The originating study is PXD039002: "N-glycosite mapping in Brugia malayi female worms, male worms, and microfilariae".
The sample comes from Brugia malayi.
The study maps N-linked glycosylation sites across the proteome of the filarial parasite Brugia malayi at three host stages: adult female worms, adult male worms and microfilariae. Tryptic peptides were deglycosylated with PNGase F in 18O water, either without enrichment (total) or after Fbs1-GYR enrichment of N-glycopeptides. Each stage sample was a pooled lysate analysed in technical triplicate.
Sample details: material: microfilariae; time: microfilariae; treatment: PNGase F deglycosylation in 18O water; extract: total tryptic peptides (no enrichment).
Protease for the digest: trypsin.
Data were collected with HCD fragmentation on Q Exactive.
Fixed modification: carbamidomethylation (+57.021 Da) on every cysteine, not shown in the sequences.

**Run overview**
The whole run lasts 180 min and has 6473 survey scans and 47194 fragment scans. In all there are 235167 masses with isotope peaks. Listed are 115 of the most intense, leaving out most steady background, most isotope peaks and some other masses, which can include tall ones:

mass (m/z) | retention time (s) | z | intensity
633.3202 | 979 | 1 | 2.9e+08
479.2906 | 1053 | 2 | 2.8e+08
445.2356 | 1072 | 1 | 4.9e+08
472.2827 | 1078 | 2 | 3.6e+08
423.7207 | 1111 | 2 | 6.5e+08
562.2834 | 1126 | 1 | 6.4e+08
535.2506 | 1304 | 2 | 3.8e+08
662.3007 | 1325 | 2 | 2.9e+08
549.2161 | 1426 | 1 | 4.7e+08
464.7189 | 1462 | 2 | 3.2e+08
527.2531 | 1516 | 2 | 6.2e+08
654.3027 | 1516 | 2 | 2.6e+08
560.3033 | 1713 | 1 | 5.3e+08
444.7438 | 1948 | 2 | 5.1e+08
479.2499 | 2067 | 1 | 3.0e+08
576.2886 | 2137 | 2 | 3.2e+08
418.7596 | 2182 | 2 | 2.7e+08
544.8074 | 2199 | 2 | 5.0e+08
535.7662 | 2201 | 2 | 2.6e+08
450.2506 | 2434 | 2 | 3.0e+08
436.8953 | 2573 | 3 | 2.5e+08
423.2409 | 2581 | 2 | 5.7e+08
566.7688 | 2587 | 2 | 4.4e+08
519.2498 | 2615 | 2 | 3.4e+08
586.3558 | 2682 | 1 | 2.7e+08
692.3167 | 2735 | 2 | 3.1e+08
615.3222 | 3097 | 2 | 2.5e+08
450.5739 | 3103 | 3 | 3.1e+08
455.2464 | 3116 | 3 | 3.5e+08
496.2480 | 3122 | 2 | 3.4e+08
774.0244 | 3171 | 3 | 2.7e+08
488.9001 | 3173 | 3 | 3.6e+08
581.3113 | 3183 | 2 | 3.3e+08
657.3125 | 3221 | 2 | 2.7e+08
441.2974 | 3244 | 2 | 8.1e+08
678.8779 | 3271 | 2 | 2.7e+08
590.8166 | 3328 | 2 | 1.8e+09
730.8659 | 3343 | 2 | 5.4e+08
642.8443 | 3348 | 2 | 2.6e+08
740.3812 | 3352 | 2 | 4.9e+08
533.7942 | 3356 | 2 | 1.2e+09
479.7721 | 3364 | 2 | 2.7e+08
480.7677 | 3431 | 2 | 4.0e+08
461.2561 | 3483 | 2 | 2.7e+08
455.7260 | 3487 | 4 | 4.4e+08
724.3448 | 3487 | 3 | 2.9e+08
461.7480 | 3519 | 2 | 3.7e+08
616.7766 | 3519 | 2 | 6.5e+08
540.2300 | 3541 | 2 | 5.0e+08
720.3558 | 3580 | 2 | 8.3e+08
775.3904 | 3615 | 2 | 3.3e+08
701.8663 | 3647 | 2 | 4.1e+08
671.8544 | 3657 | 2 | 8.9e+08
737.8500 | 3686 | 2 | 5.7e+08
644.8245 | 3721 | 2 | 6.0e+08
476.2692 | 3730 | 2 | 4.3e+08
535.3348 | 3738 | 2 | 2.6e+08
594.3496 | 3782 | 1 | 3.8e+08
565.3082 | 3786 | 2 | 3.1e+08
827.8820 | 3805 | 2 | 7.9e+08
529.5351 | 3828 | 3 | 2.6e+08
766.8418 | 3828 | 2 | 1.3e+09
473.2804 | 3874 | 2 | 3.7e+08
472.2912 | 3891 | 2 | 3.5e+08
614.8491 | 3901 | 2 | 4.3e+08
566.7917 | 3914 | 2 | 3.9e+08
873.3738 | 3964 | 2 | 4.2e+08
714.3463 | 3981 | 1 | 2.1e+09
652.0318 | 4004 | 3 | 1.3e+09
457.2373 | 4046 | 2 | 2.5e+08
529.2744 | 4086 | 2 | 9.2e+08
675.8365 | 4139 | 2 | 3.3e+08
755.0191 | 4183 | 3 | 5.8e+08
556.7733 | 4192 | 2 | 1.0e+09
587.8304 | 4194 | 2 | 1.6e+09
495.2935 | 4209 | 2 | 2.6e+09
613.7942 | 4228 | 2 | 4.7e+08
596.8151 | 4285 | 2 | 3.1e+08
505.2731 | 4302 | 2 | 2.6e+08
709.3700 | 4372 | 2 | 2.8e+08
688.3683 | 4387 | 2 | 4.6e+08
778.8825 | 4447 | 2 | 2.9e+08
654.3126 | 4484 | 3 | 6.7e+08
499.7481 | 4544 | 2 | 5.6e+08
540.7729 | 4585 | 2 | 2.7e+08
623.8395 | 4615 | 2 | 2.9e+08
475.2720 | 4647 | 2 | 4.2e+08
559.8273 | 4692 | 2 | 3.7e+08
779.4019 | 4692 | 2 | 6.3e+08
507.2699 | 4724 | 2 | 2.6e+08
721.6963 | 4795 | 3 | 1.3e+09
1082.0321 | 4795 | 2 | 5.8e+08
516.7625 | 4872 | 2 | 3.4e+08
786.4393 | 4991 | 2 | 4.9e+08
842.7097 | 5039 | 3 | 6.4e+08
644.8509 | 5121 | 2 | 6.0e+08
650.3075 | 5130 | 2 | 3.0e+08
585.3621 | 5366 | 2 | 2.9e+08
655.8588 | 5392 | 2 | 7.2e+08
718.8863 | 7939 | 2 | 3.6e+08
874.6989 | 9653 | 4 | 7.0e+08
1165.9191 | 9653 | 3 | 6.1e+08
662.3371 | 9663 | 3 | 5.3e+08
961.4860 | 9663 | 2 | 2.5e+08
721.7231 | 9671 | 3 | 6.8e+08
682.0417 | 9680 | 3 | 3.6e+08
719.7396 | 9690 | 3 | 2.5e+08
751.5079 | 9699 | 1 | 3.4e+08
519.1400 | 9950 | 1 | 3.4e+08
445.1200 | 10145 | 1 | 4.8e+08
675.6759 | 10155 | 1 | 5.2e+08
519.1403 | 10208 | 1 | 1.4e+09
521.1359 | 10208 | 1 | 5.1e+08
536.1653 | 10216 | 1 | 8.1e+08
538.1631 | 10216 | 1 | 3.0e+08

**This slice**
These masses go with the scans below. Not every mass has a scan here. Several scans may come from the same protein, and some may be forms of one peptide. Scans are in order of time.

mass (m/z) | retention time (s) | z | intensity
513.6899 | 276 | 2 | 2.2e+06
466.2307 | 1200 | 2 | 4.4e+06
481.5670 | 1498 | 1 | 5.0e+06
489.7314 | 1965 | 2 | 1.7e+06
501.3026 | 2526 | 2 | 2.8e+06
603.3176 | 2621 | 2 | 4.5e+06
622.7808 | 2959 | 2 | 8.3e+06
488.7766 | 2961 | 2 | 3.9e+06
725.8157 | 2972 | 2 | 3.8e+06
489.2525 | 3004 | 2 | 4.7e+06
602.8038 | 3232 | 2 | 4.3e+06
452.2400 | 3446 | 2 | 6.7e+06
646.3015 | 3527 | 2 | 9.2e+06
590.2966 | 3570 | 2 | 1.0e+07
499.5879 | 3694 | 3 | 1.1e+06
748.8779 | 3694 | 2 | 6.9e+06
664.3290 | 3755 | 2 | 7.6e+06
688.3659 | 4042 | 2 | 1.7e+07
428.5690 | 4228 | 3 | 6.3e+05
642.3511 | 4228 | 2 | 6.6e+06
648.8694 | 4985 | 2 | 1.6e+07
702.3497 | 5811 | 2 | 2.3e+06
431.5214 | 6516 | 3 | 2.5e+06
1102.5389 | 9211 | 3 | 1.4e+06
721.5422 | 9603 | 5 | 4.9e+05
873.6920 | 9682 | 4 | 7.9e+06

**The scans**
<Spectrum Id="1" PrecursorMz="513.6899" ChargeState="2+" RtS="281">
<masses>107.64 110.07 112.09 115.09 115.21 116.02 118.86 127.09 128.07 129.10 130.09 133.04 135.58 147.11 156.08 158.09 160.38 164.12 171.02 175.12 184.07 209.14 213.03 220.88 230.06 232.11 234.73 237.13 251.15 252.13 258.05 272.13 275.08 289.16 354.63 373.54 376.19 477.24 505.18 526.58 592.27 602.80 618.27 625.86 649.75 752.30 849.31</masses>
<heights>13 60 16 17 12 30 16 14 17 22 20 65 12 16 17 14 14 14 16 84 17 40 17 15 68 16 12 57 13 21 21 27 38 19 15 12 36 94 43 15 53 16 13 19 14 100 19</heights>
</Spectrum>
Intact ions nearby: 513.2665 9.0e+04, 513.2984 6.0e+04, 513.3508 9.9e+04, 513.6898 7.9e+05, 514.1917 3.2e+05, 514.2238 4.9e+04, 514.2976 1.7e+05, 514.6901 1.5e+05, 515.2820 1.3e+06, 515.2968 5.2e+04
Candidates, best first:
  CNCDTSNR (0.99)
Source protein: BMA-COL-182, isoform b (Bma-col-182, A0A1I9G8C1)
Peak identities:
imm. R-NH3: 112.09
a1: 133.04
y1-NH3: 158.09
y1: 175.12
b2-NH3: 258.05
y2-NH3: 272.13
b2: 275.08
y2: 289.16
y3: 376.19
y4: 477.24
precursor-NH3^2+: 505.18
y5: 592.27
y6: 752.30
y7-NH3: 849.31

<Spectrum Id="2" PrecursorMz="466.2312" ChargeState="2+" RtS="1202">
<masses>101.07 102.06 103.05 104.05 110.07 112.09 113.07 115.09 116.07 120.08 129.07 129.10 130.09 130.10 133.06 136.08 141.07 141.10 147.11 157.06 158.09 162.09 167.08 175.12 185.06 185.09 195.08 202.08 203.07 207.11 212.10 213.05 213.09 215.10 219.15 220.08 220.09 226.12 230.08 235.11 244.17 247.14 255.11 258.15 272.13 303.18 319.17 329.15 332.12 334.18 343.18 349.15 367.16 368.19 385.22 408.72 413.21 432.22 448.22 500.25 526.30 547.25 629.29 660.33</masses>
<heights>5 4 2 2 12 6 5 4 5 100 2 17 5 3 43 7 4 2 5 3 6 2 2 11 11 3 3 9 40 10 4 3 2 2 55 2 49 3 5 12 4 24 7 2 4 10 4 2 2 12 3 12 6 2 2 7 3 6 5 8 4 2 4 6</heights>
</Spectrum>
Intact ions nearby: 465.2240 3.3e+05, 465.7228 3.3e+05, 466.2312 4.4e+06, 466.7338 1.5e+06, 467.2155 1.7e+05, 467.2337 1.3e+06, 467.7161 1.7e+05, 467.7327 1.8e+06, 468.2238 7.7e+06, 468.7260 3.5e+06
Candidates, best first:
  DRLDEQR (0.90)
Source protein: Eukaryotic translation initiation factor 3 subunit A (Bm1_29045, A8PKH2)
Peak identities:
imm. Q: 101.07
imm. E: 102.06
imm. R-NH3: 112.09
y1-NH3: 158.09
y1: 175.12
b2-NH3: 255.11
b2: 272.13
y2: 303.18
b3-NH3: 368.19
b3: 385.22
y6^2+: 408.72
y3: 432.22
b4: 500.25
y4: 547.25
b5: 629.29
y5: 660.33

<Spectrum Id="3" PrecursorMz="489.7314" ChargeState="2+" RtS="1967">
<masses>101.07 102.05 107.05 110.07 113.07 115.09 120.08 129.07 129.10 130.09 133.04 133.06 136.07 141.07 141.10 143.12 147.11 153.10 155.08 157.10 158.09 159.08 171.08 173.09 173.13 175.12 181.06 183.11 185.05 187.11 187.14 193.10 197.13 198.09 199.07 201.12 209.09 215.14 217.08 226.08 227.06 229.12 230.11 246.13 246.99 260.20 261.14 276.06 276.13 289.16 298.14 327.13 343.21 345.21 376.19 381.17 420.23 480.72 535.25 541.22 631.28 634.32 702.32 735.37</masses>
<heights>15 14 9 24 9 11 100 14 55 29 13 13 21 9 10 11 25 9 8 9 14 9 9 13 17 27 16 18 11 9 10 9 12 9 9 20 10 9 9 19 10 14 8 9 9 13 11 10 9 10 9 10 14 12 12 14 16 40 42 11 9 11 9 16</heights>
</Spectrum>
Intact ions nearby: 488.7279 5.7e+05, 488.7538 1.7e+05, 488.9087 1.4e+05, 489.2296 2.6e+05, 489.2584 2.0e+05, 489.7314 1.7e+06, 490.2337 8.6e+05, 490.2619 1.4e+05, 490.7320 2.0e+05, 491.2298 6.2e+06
Candidates, best first:
  QDTVDCLK (0.99)
Source protein: Calcium/calmodulin-dependent protein kinase type II (bma-unc-43, A0A1I9GCA4)
Peak identities:
a1: 101.07
y1-H2O: 129.10
y1-NH3: 130.09
imm. C(cam): 133.04
y1: 147.11
b2-H2O: 226.08
b2-NH3: 227.06
y2: 260.20
b3-H2O: 327.13
y3: 420.23
precursor-H2O^2+: 480.72
y4: 535.25
b5-H2O: 541.22
y5: 634.32
y6: 735.37

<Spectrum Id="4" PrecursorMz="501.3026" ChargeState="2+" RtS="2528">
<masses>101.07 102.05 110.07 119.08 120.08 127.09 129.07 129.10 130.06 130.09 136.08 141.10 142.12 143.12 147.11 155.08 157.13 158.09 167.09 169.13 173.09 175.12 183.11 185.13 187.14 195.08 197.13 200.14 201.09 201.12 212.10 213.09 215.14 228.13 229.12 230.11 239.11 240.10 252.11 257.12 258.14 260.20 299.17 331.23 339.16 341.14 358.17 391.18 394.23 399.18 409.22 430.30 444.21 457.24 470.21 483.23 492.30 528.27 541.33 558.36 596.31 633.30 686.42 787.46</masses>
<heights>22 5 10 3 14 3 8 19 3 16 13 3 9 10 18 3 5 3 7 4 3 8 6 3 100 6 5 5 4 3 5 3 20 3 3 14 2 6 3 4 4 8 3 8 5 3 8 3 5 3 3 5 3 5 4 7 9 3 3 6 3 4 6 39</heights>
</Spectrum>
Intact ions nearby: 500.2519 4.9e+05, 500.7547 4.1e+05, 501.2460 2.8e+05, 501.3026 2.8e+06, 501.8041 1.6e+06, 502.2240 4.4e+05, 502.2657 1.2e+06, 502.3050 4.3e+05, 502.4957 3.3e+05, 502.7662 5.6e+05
Candidates, best first:
  TLTQQVAIK (0.99)
Source protein: Eukaryotic translation initiation factor 3 subunit A (Bm1_29045, A8PKH2)
Peak identities:
imm. Q: 101.07
y1-H2O: 129.10
y1-NH3: 130.09
y1: 147.11
internal AI-CO: 157.13
internal AI: 185.13
a2: 187.14
b2-H2O: 197.13
internal QV-CO: 200.14
internal TQ-H2O: 212.10
b2: 215.14
internal QV: 228.13
internal TQ: 230.11
internal QQ: 257.12
y2: 260.20
internal QVA: 299.17
y3: 331.23
internal TQQ: 358.17
y7^2+: 394.23
y4: 430.30
internal TQQV: 457.24
precursor-H2O^2+: 492.30
y5-NH3: 541.33
y5: 558.36
y6: 686.42
y7: 787.46

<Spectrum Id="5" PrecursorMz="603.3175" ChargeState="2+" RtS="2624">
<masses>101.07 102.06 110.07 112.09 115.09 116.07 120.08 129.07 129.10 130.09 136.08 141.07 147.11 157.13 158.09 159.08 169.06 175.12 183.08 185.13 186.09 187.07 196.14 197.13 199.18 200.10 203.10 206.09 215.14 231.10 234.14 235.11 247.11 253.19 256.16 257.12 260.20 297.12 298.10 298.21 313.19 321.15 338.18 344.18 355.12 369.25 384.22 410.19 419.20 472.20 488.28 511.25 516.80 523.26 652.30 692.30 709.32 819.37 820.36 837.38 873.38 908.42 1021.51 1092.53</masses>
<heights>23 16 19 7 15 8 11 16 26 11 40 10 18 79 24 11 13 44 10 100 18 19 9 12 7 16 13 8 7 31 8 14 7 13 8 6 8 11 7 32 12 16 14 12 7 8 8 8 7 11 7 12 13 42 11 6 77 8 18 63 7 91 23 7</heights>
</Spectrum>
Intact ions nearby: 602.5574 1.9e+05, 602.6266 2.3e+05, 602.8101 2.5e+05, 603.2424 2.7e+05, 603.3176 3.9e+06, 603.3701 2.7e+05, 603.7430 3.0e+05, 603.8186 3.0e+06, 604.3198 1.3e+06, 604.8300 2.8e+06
Candidates, best first:
  LAIAQGEGQYR (0.99)
Source protein: Signal peptidase complex subunit 3 (bma-spcs-3, A0A0K0J036)
Peak identities:
imm. Q: 101.07
imm. E: 102.06
imm. R-NH3: 112.09
imm. Y: 136.08
a2: 157.13
y1-NH3: 158.09
internal GE-CO: 159.08
internal GE-H2O: 169.06
y1: 175.12
b2: 185.13
internal QG: 186.09
internal GE: 187.07
internal AQ: 200.10
internal AIA: 256.16
internal AQG: 257.12
b3: 298.21
internal IAQ: 313.19
y2-NH3: 321.15
y2: 338.18
b4: 369.25
internal AIAQ: 384.22
y7-H2O^2+: 410.19
y7^2+: 419.20
y9^2+: 511.25
y4: 523.26
y5: 652.30
y6-NH3: 692.30
y6: 709.32
y7-H2O: 819.37
y7-NH3: 820.36
y7: 837.38
y8: 908.42
y9: 1021.51
y10: 1092.53

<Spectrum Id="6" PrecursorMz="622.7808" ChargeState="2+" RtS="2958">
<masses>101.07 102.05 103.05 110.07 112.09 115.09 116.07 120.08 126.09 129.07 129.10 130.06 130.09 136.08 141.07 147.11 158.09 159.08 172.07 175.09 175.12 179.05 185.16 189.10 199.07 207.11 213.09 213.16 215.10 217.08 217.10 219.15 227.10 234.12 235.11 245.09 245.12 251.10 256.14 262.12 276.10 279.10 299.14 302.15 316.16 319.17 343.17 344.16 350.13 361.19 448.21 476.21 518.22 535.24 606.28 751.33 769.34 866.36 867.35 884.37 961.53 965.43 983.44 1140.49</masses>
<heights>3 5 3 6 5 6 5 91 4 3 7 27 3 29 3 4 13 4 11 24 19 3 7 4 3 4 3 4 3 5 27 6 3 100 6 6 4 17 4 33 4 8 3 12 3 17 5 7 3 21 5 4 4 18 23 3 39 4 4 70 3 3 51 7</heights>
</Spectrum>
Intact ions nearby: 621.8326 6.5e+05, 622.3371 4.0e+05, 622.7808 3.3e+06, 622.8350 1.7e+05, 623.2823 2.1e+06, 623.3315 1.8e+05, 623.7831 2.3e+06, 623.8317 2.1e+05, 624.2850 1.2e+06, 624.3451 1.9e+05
Candidates, best first:
  NFVDYASEGSR (0.99)
Source protein: Signal peptidase complex subunit 3 (bma-spcs-3, A0A0K0J036)
Peak identities:
imm. E: 102.05
imm. R-NH3: 112.09
imm. F: 120.08
imm. Y: 136.08
internal AS-H2O: 141.07
y1-NH3: 158.09
internal AS: 159.08
y1: 175.12
internal SE-H2O: 199.07
internal YA-CO: 207.11
internal VD: 215.10
internal SE: 217.08
a2: 234.12
internal YA: 235.11
b2-NH3: 245.09
y2-NH3: 245.12
internal DY-CO: 251.10
b2: 262.12
internal DY: 279.10
y3-NH3: 302.15
y3: 319.17
b3-H2O: 343.17
b3-NH3: 344.16
internal DYA: 350.13
b3: 361.19
y4: 448.21
b4: 476.21
y5-NH3: 518.22
y5: 535.24
y6: 606.28
y7-H2O: 751.33
y7: 769.34
y8-H2O: 866.36
y8-NH3: 867.35
y8: 884.37
y9-H2O: 965.43
y9: 983.44

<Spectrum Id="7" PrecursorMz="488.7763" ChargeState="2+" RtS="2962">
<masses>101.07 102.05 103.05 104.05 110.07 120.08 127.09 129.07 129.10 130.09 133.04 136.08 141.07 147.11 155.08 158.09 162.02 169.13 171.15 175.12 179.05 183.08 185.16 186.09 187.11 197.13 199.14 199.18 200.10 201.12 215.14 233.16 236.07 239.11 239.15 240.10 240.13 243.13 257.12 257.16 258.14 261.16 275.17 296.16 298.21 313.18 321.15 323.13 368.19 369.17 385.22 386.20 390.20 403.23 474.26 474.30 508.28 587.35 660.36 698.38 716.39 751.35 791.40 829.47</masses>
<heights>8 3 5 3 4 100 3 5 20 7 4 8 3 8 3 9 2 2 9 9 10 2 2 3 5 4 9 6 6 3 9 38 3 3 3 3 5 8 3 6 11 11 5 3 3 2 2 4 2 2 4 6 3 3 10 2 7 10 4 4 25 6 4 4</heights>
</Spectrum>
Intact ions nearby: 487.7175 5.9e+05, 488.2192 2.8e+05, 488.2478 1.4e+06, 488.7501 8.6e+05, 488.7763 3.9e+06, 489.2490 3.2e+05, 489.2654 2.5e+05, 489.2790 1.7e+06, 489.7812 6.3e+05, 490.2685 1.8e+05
Candidates, best first:
  FLELAQQK (0.99)
Source protein: Eukaryotic translation initiation factor 3 subunit A (Bm1_29045, A8PKH2)
Peak identities:
imm. Q: 101.07
imm. E: 102.05
imm. F: 120.08
y1-H2O: 129.10
y1-NH3: 130.09
y1: 147.11
internal AQ: 200.10
internal LE-CO: 215.14
a2: 233.16
internal LE: 243.13
internal QQ: 257.12
y2-H2O: 257.16
y2-NH3: 258.14
b2: 261.16
y2: 275.17
internal LAQ: 313.18
y3-H2O: 385.22
y3-NH3: 386.20
b3: 390.20
y3: 403.23
y4: 474.26
y5: 587.35
y6-H2O: 698.38
y6: 716.39
y7: 829.47

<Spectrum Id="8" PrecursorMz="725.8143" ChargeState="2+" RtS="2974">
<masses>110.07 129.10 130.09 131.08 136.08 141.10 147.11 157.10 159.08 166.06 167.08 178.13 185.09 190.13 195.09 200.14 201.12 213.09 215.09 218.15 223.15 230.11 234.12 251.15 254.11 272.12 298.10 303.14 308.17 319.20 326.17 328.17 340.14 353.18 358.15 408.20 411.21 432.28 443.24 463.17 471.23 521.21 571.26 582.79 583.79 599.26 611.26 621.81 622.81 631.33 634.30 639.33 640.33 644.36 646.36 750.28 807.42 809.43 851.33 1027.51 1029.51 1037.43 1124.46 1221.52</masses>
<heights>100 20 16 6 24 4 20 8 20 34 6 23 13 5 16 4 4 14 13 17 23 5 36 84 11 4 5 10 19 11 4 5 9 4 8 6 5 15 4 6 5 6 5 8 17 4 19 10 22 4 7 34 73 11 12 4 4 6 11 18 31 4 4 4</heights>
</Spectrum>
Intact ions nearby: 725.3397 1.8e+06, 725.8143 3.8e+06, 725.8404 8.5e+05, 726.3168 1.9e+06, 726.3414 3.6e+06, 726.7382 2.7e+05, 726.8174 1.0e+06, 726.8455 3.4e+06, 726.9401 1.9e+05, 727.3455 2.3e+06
Candidates, best first:
  TGAPSSVTTADCHF (0.99)
Source protein: Calcium/calmodulin-dependent protein kinase type II (bma-unc-43, A0A1I9GCA4)
Peak identities:
imm. H: 110.07
a2: 131.08
b2: 159.08
b3: 230.11
internal PSS-H2O: 254.11
internal PSS: 272.12
y2: 303.14
y3: 463.17
y11^2+: 611.26
y6: 750.28
y7: 851.33
y9: 1037.43
y10: 1124.46
y11: 1221.52

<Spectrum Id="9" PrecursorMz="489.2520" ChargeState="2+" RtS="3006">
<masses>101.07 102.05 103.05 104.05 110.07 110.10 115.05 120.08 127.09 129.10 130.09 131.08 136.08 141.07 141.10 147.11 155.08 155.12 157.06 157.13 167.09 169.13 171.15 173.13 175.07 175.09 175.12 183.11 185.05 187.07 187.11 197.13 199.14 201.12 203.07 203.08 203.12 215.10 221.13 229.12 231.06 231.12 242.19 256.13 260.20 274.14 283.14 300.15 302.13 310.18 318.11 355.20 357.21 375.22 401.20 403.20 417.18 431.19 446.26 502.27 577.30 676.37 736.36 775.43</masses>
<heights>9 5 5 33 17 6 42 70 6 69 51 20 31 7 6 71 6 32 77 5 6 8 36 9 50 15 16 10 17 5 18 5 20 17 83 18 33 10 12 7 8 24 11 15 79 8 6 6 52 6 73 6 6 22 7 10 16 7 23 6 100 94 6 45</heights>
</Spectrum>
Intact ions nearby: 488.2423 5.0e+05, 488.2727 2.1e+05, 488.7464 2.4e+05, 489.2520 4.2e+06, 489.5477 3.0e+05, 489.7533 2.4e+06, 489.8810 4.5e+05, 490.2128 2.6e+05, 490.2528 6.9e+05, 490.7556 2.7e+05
Candidates, best first:
  SDVVMADLK (0.99)
Source protein: Signal peptidase complex subunit 3 (bma-spcs-3, A0A0K0J036)
Peak identities:
imm. M: 104.05
y1-H2O: 129.10
y1-NH3: 130.09
y1: 147.11
internal VV-CO: 171.15
a2: 175.07
internal MA-CO: 175.09
b2-H2O: 185.05
internal AD: 187.07
internal DV-CO: 187.11
internal VV: 199.14
internal DL-CO: 201.12
b2: 203.07
internal MA: 203.08
internal VM-CO: 203.12
internal DV: 215.10
internal DL: 229.12
internal VM: 231.12
y2-H2O: 242.19
y2: 260.20
a3: 274.14
internal ADL: 300.15
b3: 302.13
internal MAD: 318.11
y3-H2O: 357.21
y3: 375.22
b4: 401.20
internal VMAD: 417.18
internal MADL: 431.19
y4: 446.26
y5: 577.30
y6: 676.37
y7: 775.43

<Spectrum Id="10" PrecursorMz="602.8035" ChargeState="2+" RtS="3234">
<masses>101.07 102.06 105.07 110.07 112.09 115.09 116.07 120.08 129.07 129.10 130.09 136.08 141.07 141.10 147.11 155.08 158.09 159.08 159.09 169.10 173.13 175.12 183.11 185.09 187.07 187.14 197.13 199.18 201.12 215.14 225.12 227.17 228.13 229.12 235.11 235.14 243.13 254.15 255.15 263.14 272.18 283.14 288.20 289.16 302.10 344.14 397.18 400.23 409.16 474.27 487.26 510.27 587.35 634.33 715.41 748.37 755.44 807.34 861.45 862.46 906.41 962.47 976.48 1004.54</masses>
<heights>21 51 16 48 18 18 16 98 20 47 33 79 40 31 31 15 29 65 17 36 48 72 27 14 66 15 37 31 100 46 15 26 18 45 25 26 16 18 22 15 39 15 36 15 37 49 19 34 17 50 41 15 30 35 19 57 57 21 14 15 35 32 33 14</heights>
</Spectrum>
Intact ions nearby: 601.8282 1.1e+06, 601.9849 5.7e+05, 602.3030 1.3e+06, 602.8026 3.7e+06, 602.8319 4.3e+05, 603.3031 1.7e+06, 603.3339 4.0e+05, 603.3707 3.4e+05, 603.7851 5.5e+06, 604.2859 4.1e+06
Candidates, best first:
  VEDINFSPAGR (0.95)
Source protein: Bm13691 (Bm13691, A0A0H5S3Q6)
Peak identities:
imm. E: 102.06
imm. R-NH3: 112.09
imm. F: 120.08
y1-NH3: 158.09
y1: 175.12
a2: 201.12
b2: 229.12
b3: 344.14
y4: 400.23
y5: 487.26
y6: 634.33
y7: 748.37
y8: 861.45
y8 M+1: 862.46
y9: 976.48

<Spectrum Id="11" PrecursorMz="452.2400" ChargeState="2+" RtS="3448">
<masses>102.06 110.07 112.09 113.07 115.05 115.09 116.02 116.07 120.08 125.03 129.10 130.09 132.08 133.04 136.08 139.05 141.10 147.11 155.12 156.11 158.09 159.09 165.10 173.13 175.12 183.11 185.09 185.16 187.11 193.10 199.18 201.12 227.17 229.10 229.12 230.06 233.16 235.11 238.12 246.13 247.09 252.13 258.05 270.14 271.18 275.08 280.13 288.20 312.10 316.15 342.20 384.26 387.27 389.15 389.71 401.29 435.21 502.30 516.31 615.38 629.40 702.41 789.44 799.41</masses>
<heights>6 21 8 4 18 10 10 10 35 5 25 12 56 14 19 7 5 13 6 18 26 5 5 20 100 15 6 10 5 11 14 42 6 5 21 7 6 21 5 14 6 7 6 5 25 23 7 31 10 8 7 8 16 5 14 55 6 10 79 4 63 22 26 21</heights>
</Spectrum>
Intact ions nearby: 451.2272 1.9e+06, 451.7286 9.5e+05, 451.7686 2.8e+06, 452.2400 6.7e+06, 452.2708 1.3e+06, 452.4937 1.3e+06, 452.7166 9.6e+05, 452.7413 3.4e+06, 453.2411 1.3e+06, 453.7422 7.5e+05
Candidates, best first:
  NCLDLLR (0.99)
Source protein: Eukaryotic translation initiation factor 3 subunit A (Bm1_29045, A8PKH2)
Peak identities:
imm. R-NH3: 112.09
imm. C(cam): 133.04
y1-NH3: 158.09
y1: 175.12
internal LL-CO: 199.18
internal LD-CO: 201.12
internal LL: 227.17
internal LD: 229.12
a2: 247.09
b2-NH3: 258.05
y2-NH3: 271.18
b2: 275.08
y2: 288.20
internal LDL: 342.20
y3-NH3: 384.26
internal CLD: 389.15
y3: 401.29
y4: 516.31
y5: 629.40

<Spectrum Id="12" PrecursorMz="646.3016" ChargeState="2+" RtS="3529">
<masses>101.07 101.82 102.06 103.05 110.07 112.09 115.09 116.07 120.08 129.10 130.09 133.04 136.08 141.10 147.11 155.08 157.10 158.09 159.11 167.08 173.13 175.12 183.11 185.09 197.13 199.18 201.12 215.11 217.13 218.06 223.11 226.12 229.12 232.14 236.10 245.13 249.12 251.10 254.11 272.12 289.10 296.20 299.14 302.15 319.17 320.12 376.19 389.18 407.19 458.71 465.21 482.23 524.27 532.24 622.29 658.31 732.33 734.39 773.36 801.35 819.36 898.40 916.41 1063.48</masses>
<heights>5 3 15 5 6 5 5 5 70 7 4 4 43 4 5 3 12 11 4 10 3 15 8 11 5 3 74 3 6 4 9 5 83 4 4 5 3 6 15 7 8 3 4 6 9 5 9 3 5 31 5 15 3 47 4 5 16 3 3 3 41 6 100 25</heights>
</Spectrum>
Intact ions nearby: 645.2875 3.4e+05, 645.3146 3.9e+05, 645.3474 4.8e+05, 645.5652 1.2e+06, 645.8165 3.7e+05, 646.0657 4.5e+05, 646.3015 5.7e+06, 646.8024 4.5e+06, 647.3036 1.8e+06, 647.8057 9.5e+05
Candidates, best first:
  VEFPSSYYSGR (0.99)
Source protein: Signal peptidase complex subunit 3 (bma-spcs-3, A0A0K0J036)
Peak identities:
imm. E: 102.06
imm. R-NH3: 112.09
imm. F: 120.08
imm. Y: 136.08
internal PS-CO: 157.10
y1-NH3: 158.09
internal PS-H2O: 167.08
y1: 175.12
internal PS: 185.09
a2: 201.12
y2-NH3: 215.11
internal FP-CO: 217.13
internal SY-CO: 223.11
b2: 229.12
y2: 232.14
internal FP: 245.13
internal SY: 251.10
internal PSS-H2O: 254.11
internal PSS: 272.12
y3-NH3: 302.15
y3: 319.17
b3: 376.19
y8^2+: 458.71
y4-NH3: 465.21
y4: 482.23
y9^2+: 532.24
y6: 732.33
y7-H2O: 801.35
y7: 819.36
y8-H2O: 898.40
y8: 916.41
y9: 1063.48

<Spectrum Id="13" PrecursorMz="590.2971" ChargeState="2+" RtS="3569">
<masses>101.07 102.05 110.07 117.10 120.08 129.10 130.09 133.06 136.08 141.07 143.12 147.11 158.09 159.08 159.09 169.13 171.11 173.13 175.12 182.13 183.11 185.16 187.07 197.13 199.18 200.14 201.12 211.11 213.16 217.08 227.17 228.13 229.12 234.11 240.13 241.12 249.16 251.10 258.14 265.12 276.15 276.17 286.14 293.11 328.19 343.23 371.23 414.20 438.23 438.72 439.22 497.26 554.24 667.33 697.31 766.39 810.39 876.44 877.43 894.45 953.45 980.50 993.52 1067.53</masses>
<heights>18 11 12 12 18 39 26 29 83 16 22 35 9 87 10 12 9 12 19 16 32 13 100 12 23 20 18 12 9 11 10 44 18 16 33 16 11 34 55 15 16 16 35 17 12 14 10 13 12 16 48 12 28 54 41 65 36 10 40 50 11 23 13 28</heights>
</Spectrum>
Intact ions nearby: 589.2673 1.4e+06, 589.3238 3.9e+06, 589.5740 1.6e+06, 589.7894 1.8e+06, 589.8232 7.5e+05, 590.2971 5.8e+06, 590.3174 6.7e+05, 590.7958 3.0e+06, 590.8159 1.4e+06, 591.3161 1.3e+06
Candidates, best first:
  DAVQVLDYEK (0.99)
Source protein: Eukaryotic translation initiation factor 3 subunit A (Bm1_29045, A8PKH2)
Peak identities:
imm. Q: 101.07
imm. E: 102.05
y1-H2O: 129.10
y1-NH3: 130.09
imm. Y: 136.08
internal AV-CO: 143.12
y1: 147.11
a2: 159.08
internal AV: 171.11
internal VL-CO: 185.16
b2: 187.07
internal VQ-CO: 200.14
internal LD-CO: 201.12
internal VL: 213.16
internal VQ: 228.13
internal LD: 229.12
a3: 258.14
internal YE-CO: 265.12
y2: 276.15
b3: 286.14
internal YE: 293.11
internal VLD: 328.19
b4: 414.20
y7-H2O^2+: 438.72
y3: 439.22
y8^2+: 497.26
y4: 554.24
y5: 667.33
y6: 766.39
y7-H2O: 876.44
y7-NH3: 877.43
y7: 894.45
y8: 993.52

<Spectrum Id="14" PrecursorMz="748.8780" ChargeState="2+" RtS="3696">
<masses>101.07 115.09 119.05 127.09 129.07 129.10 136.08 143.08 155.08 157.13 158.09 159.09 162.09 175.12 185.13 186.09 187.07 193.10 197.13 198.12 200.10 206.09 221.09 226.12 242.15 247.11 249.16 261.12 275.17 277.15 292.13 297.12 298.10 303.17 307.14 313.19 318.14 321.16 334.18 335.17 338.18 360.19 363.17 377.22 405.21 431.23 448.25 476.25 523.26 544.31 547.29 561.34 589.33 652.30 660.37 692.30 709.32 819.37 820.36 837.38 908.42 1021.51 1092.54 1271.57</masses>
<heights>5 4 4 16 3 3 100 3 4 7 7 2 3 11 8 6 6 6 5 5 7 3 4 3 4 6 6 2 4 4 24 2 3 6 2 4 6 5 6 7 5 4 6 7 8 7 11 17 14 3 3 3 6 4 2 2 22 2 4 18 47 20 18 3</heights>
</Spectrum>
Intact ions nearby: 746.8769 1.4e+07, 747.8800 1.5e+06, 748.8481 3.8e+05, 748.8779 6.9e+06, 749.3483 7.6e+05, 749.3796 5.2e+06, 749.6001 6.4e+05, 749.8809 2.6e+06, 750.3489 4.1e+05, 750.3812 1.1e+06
Relative to scan 5, this peptide measures about 291.12 Da heavier. Recurring here: scan 5's y2, y4, y5, y6, y7, y8, y9 and y10. Moved by the same mass: scan 5's b2 to 476.25 (b5 here), b3 to 589.33 (b6 here), b4 to 660.37 (b7 here).
Candidates, best first:
  AGYLAIAQGEGQYR (0.99)
Source protein: Signal peptidase complex subunit 3 (bma-spcs-3, A0A0K0J036)
Peak identities:
a2: 101.07
b2: 129.07
imm. Y: 136.08
internal LA-CO: 157.13
y1-NH3: 158.09
y1: 175.12
internal LA: 185.13
internal QG: 186.09
internal GE: 187.07
internal GY-CO: 193.10
internal AQ: 200.10
internal GY: 221.09
internal YL-CO: 249.16
internal YL: 277.15
b3: 292.13
internal IAQ: 313.19
y2-NH3: 321.16
internal GYL: 334.18
y2: 338.18
a4: 377.22
b4: 405.21
a5: 448.25
b5: 476.25
y4: 523.26
a6: 561.34
b6: 589.33
y5: 652.30
b7: 660.37
y6-NH3: 692.30
y6: 709.32
y7-H2O: 819.37
y7-NH3: 820.36
y7: 837.38
y8: 908.42
y9: 1021.51
y10: 1092.54

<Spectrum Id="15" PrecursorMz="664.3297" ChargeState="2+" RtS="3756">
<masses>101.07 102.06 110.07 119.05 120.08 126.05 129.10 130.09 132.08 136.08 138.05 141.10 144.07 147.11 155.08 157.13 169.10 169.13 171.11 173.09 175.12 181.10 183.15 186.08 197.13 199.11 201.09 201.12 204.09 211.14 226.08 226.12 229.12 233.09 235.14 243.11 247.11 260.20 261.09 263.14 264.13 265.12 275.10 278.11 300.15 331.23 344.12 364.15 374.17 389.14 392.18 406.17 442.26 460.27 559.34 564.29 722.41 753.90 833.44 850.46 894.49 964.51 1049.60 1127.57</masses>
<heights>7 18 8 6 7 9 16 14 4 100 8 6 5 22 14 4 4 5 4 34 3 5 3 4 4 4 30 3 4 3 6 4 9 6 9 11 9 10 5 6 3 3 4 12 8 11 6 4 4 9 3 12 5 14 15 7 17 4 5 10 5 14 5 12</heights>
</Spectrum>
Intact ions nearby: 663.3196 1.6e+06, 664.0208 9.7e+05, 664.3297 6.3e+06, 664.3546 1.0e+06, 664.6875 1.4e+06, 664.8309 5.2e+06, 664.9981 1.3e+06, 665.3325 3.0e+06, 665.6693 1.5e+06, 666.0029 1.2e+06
Candidates, best first:
  AEYNQYVEALK (0.99)
Source protein: Eukaryotic translation initiation factor 3 subunit A (Bm1_29045, A8PKH2)
Peak identities:
imm. Q: 101.07
imm. E: 102.06
y1-H2O: 129.10
y1-NH3: 130.09
imm. Y: 136.08
y1: 147.11
a2: 173.09
b2: 201.09
internal VE-CO: 201.12
internal VE: 229.12
internal YV-CO: 235.14
internal NQ: 243.11
y2: 260.20
internal YV: 263.14
internal YN: 278.11
internal VEA: 300.15
y3: 331.23
b3: 364.15
internal YVE-H2O: 374.17
internal YVE: 392.18
internal YNQ: 406.17
y4-H2O: 442.26
y4: 460.27
y5: 559.34
y9^2+: 564.29
y6: 722.41
y7-NH3: 833.44
y7: 850.46
y8: 964.51
y9: 1127.57

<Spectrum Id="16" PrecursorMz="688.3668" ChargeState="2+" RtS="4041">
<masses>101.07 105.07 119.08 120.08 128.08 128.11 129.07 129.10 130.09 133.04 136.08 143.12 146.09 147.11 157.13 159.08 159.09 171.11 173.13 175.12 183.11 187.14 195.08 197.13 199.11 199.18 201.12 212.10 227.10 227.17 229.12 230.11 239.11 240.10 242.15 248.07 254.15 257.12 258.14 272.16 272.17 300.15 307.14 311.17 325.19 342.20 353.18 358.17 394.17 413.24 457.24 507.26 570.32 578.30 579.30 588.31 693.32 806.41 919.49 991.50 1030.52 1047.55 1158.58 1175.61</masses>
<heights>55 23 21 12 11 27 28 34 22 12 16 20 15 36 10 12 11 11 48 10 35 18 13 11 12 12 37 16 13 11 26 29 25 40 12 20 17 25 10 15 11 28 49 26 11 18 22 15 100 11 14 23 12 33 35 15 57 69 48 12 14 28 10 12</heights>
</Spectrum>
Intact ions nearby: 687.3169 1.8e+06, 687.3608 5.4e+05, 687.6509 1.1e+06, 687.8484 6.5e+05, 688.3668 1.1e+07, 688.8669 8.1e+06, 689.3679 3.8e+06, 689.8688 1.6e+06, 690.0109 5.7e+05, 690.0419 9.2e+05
Candidates, best first:
  VTQQLLDAISCK (0.99)
Source protein: Calcium/calmodulin-dependent protein kinase type II (bma-unc-43, A0A1I9GCA4)
Peak identities:
imm. Q: 101.07
y1-H2O: 129.10
y1-NH3: 130.09
imm. C(cam): 133.04
y1: 147.11
a2: 173.13
b2-H2O: 183.11
internal LL-CO: 199.18
b2: 201.12
internal TQ-H2O: 212.10
internal LL: 227.17
internal LD: 229.12
internal TQ: 230.11
internal QL: 242.15
internal SC: 248.07
internal AIS-H2O: 254.15
internal QQ: 257.12
internal AIS: 272.16
internal LDA: 300.15
y2: 307.14
b3-H2O: 311.17
internal LLD: 342.20
internal TQQ: 358.17
y3: 394.17
internal LLDA: 413.24
b4: 457.24
y4: 507.26
b5: 570.32
y5: 578.30
y10-H2O^2+: 579.30
y10^2+: 588.31
y6: 693.32
y7: 806.41
y8: 919.49
y9-NH3: 1030.52
y9: 1047.55
y10-NH3: 1158.58
y10: 1175.61

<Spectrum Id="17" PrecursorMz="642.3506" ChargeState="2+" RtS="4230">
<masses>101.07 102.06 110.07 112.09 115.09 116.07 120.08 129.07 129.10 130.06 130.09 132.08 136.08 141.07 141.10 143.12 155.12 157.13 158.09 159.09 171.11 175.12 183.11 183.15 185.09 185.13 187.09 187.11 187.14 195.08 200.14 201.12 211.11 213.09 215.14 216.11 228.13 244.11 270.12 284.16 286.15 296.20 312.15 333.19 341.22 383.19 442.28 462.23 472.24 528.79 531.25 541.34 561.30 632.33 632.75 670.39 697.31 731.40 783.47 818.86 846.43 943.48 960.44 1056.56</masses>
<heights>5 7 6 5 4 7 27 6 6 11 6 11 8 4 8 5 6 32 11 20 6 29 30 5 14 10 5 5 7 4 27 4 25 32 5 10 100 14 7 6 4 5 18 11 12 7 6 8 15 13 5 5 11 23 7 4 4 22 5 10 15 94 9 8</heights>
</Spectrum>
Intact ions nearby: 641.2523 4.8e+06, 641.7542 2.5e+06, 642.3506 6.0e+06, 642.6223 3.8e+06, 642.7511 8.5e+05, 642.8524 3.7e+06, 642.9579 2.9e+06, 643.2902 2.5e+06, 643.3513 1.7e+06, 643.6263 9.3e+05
Candidates, best first:
  LNLPDVAVESAR (0.99)
Source protein: Eukaryotic translation initiation factor 3 subunit A (Bm1_29045, A8PKH2)
Peak identities:
imm. E: 102.06
imm. R-NH3: 112.09
internal VA-CO: 143.12
y1-NH3: 158.09
internal VA: 171.11
y1: 175.12
internal PD-CO: 185.09
a2: 200.14
b2-NH3: 211.11
internal PD: 213.09
b2: 228.13
internal PDV: 312.15
y3: 333.19
b3: 341.22
internal PDVA: 383.19
y4: 462.23
y9^2+: 472.24
y10^2+: 528.79
y5: 561.30
y6: 632.33
y7: 731.40
y8: 846.43
y9: 943.48
y10: 1056.56

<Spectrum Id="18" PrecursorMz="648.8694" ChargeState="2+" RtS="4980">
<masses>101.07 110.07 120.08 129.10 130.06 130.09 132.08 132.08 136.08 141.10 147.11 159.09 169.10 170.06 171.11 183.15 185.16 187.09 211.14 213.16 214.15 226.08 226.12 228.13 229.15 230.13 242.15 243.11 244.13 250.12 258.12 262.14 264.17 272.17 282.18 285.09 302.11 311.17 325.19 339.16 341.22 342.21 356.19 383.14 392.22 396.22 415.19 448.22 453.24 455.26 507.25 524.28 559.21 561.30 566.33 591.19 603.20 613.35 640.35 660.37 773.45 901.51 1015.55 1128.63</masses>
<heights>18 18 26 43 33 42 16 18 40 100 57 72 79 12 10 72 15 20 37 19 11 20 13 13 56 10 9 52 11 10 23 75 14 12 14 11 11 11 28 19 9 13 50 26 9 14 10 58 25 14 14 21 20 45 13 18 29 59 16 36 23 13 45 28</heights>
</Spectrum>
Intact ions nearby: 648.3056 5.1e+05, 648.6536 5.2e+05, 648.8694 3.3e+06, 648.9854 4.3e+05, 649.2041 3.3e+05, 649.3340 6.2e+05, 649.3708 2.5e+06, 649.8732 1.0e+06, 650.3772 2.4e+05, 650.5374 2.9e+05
Candidates, best first:
  APLNQIVLWDK (0.99)
Source protein: Signal peptidase complex subunit 3 (bma-spcs-3, A0A0K0J036)
Peak identities:
imm. Q: 101.07
y1-H2O: 129.10
y1-NH3: 130.09
a2: 141.10
y1: 147.11
imm. W: 159.09
b2: 169.10
internal PL-CO: 183.15
internal IV-CO: 185.16
internal PL: 211.14
internal IV: 213.16
internal QI-CO: 214.15
internal LN: 228.13
internal QI: 242.15
internal NQ: 243.11
y2-H2O: 244.13
y2: 262.14
b3-H2O: 264.17
b3: 282.18
internal WD: 302.11
internal PLN: 325.19
internal QIV: 341.22
internal LNQ: 356.19
b4: 396.22
internal LWD: 415.19
y3: 448.22
internal PLNQ: 453.24
internal NQIV: 455.26
b5-NH3: 507.25
b5: 524.28
y4: 561.30
internal PLNQI: 566.33
y10^2+: 613.35
precursor-NH3^2+: 640.35
y5: 660.37
y6: 773.45
y7: 901.51
y8: 1015.55
y9: 1128.63

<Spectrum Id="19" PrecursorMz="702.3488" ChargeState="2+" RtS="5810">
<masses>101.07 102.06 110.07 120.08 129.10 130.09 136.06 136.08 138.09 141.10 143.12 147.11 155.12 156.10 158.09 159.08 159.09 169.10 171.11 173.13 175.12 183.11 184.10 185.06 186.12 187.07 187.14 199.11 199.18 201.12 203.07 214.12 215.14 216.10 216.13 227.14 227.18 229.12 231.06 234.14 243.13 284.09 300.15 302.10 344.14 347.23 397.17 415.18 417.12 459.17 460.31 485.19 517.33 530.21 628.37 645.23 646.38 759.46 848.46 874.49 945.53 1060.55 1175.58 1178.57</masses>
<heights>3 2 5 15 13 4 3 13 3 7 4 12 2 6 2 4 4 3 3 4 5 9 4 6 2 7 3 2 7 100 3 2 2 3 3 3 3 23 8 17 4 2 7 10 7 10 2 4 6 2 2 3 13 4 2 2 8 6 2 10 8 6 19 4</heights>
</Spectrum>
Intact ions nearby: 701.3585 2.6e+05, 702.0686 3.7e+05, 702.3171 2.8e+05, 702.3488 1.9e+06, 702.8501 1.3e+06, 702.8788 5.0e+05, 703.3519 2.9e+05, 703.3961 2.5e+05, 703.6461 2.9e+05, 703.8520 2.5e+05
Candidates, best first:
  DLDDADLEGLLSK (0.99)
Source protein: BMA-UNC-94 (bma-unc-94, A0A0I9R383)
Peak identities:
imm. E: 102.06
y1-H2O: 129.10
y1-NH3: 130.09
internal GL-CO: 143.12
y1: 147.11
internal DA-CO: 159.08
internal GL: 171.11
internal DA: 187.07
internal LL-CO: 199.18
a2: 201.12
internal DD-CO: 203.07
internal LE-CO: 215.14
y2-H2O: 216.13
internal LL: 227.18
b2: 229.12
internal DD: 231.06
y2: 234.14
internal LE: 243.13
internal ADL: 300.15
internal DDA: 302.10
b3: 344.14
y3: 347.23
internal LDDA: 415.18
internal DDAD: 417.12
b4: 459.17
y4: 460.31
y5: 517.33
b5: 530.21
y6-H2O: 628.37
b6: 645.23
y6: 646.38
y7: 759.46
y8: 874.49
y9: 945.53
y10: 1060.55
y11: 1175.58

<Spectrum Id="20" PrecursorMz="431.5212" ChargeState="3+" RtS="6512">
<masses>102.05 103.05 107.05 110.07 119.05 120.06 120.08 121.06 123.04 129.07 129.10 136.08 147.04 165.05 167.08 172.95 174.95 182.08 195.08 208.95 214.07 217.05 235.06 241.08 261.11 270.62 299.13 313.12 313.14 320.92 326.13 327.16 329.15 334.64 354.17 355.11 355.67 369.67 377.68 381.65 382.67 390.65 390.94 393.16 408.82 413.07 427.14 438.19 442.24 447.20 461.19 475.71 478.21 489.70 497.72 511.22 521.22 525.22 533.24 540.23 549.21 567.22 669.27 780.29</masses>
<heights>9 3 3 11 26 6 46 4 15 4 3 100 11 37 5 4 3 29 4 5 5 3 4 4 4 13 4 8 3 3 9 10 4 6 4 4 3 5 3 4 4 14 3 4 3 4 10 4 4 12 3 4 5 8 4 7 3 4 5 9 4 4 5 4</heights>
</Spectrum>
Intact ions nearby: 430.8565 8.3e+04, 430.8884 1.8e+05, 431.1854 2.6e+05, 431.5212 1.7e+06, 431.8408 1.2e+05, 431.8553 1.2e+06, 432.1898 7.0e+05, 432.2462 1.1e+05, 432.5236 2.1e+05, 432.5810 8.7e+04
Candidates, best first: unassigned

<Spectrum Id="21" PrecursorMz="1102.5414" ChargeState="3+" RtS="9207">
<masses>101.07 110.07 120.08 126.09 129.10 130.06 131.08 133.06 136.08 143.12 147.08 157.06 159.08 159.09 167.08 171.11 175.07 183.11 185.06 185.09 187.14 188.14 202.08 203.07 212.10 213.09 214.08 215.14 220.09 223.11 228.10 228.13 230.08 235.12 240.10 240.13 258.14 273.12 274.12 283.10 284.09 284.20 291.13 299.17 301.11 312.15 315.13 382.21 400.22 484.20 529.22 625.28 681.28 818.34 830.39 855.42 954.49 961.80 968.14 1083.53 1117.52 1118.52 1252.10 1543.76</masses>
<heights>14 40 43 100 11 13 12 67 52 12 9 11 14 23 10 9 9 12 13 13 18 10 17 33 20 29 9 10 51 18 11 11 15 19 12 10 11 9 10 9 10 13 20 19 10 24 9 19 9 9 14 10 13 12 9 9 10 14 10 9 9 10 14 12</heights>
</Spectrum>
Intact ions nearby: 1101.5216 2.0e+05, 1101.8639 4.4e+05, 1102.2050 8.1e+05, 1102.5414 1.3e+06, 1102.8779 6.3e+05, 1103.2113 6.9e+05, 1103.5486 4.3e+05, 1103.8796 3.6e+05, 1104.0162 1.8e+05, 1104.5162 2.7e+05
Candidates, best first: no reliable match

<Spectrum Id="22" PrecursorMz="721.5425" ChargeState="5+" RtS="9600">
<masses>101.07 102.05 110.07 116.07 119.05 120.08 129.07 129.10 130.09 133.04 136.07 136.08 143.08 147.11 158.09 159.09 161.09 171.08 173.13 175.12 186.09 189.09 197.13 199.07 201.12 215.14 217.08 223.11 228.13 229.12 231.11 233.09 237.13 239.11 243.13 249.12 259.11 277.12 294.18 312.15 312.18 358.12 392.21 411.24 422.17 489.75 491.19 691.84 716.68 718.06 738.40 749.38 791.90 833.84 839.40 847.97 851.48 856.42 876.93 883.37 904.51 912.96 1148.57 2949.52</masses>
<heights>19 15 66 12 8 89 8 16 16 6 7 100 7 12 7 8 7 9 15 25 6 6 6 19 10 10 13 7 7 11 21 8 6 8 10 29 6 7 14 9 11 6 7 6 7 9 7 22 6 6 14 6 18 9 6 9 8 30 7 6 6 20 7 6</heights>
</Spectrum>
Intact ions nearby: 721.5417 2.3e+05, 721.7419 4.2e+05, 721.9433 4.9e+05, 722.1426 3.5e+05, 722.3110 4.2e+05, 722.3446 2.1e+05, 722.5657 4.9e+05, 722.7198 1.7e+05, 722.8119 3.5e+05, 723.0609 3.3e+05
Candidates, best first:
  EFYSEADASHCIQQILESIAYCHLNNVVHR (0.90)
Source protein: Calcium/calmodulin-dependent protein kinase type II (bma-unc-43, A0A1I9GCA4)
Peak identities:
imm. Q: 101.07
a1: 102.05
imm. H: 110.07
imm. F: 120.08
imm. C(cam): 133.04
imm. Y: 136.08
y1-NH3: 158.09
internal SI-CO: 173.13
y1: 175.12
internal SE-CO: 189.09
internal SE-H2O: 199.07
internal SI: 201.12
internal LE-CO: 215.14
internal SE: 217.08
internal LN: 228.13
internal VH: 237.13
internal LE: 243.13
a2: 249.12
b2-H2O: 259.11
b2: 277.12
y2: 312.18
y3: 411.24
b3-H2O: 422.17
y11^2+: 691.84
y6: 738.40
y13^2+: 791.90
b14^2+: 833.84
y7: 851.48
y14^2+: 856.42
y15^2+: 912.96
y9: 1148.57

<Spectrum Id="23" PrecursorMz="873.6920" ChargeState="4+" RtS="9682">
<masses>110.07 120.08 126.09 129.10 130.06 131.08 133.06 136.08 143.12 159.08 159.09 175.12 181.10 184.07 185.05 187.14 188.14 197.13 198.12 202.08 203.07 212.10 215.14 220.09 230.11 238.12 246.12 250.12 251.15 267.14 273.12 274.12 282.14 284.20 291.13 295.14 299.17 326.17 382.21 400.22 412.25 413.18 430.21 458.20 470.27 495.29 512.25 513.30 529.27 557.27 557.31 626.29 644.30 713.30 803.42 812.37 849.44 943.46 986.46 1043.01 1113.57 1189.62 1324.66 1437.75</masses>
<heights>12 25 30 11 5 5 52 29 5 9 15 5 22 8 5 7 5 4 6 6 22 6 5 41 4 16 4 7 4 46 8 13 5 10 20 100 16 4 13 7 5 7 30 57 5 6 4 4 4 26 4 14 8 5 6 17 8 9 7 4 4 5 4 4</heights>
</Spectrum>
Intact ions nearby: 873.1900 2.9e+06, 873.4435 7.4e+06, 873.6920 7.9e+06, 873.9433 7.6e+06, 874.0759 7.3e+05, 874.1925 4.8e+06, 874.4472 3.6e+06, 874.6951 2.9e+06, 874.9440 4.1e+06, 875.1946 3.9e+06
Candidates, best first: unidentified

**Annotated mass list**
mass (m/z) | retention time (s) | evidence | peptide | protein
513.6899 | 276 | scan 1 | CNCDTSNR | Bma-col-182
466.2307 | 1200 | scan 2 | DRLDEQR | Bm1_29045
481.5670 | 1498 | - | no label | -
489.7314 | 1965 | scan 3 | QDTVDCLK | bma-unc-43
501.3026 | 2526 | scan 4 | TLTQQVAIK | Bm1_29045
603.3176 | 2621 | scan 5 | LAIAQGEGQYR | bma-spcs-3
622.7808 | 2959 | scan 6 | NFVDYASEGSR | bma-spcs-3
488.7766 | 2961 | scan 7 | FLELAQQK | Bm1_29045
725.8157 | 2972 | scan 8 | TGAPSSVTTADCHF | bma-unc-43
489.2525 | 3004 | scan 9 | SDVVMADLK | bma-spcs-3
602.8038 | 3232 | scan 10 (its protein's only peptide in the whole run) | VEDINFSPAGR | Bm13691 (A0A0H5S3Q6) (rests on one peptide)
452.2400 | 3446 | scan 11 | NCLDLLR | Bm1_29045
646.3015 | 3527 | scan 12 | VEFPSSYYSGR | bma-spcs-3
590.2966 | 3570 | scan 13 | DAVQVLDYEK | Bm1_29045
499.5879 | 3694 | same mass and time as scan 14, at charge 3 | AGYLAIAQGEGQYR | bma-spcs-3
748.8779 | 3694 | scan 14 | AGYLAIAQGEGQYR | bma-spcs-3
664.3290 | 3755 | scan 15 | AEYNQYVEALK | Bm1_29045
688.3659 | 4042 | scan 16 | VTQQLLDAISCK | bma-unc-43
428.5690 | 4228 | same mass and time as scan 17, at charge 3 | LNLPDVAVESAR | Bm1_29045
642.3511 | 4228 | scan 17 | LNLPDVAVESAR | Bm1_29045
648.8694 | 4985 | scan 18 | APLNQIVLWDK | bma-spcs-3
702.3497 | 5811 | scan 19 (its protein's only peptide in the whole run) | DLDDADLEGLLSK | bma-unc-94 (rests on one peptide)
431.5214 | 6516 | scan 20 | no label | -
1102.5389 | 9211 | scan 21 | no label | -
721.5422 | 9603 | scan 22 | EFYSEADASHCIQQILESIAYCHLNNVVHR | bma-unc-43
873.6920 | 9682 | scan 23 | no label | -

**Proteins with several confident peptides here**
- Scans 2, 4, 7, 11, 13, 15 and 17: 7 peptides of Eukaryotic translation initiation factor 3 subunit A (Bm1_29045, A8PKH2). These scans cover residues 77-85, 94-101, 160-166, 383-394, 426-436, 541-550 and 684-690 of its 1096 residues.
- Scans 3, 8, 16 and 22: 4 peptides of Calcium/calmodulin-dependent protein kinase type II (bma-unc-43, A0A1I9GCA4). These scans cover residues 114-143, 293-300, 400-411 and 518-531 of its 531 residues.
- Scans 5, 6, 9, 12, 14 and 18: 6 peptides of Signal peptidase complex subunit 3 (bma-spcs-3, A0A0K0J036). These scans cover residues 50-69, 98-108 and 154-178 of its 179 residues.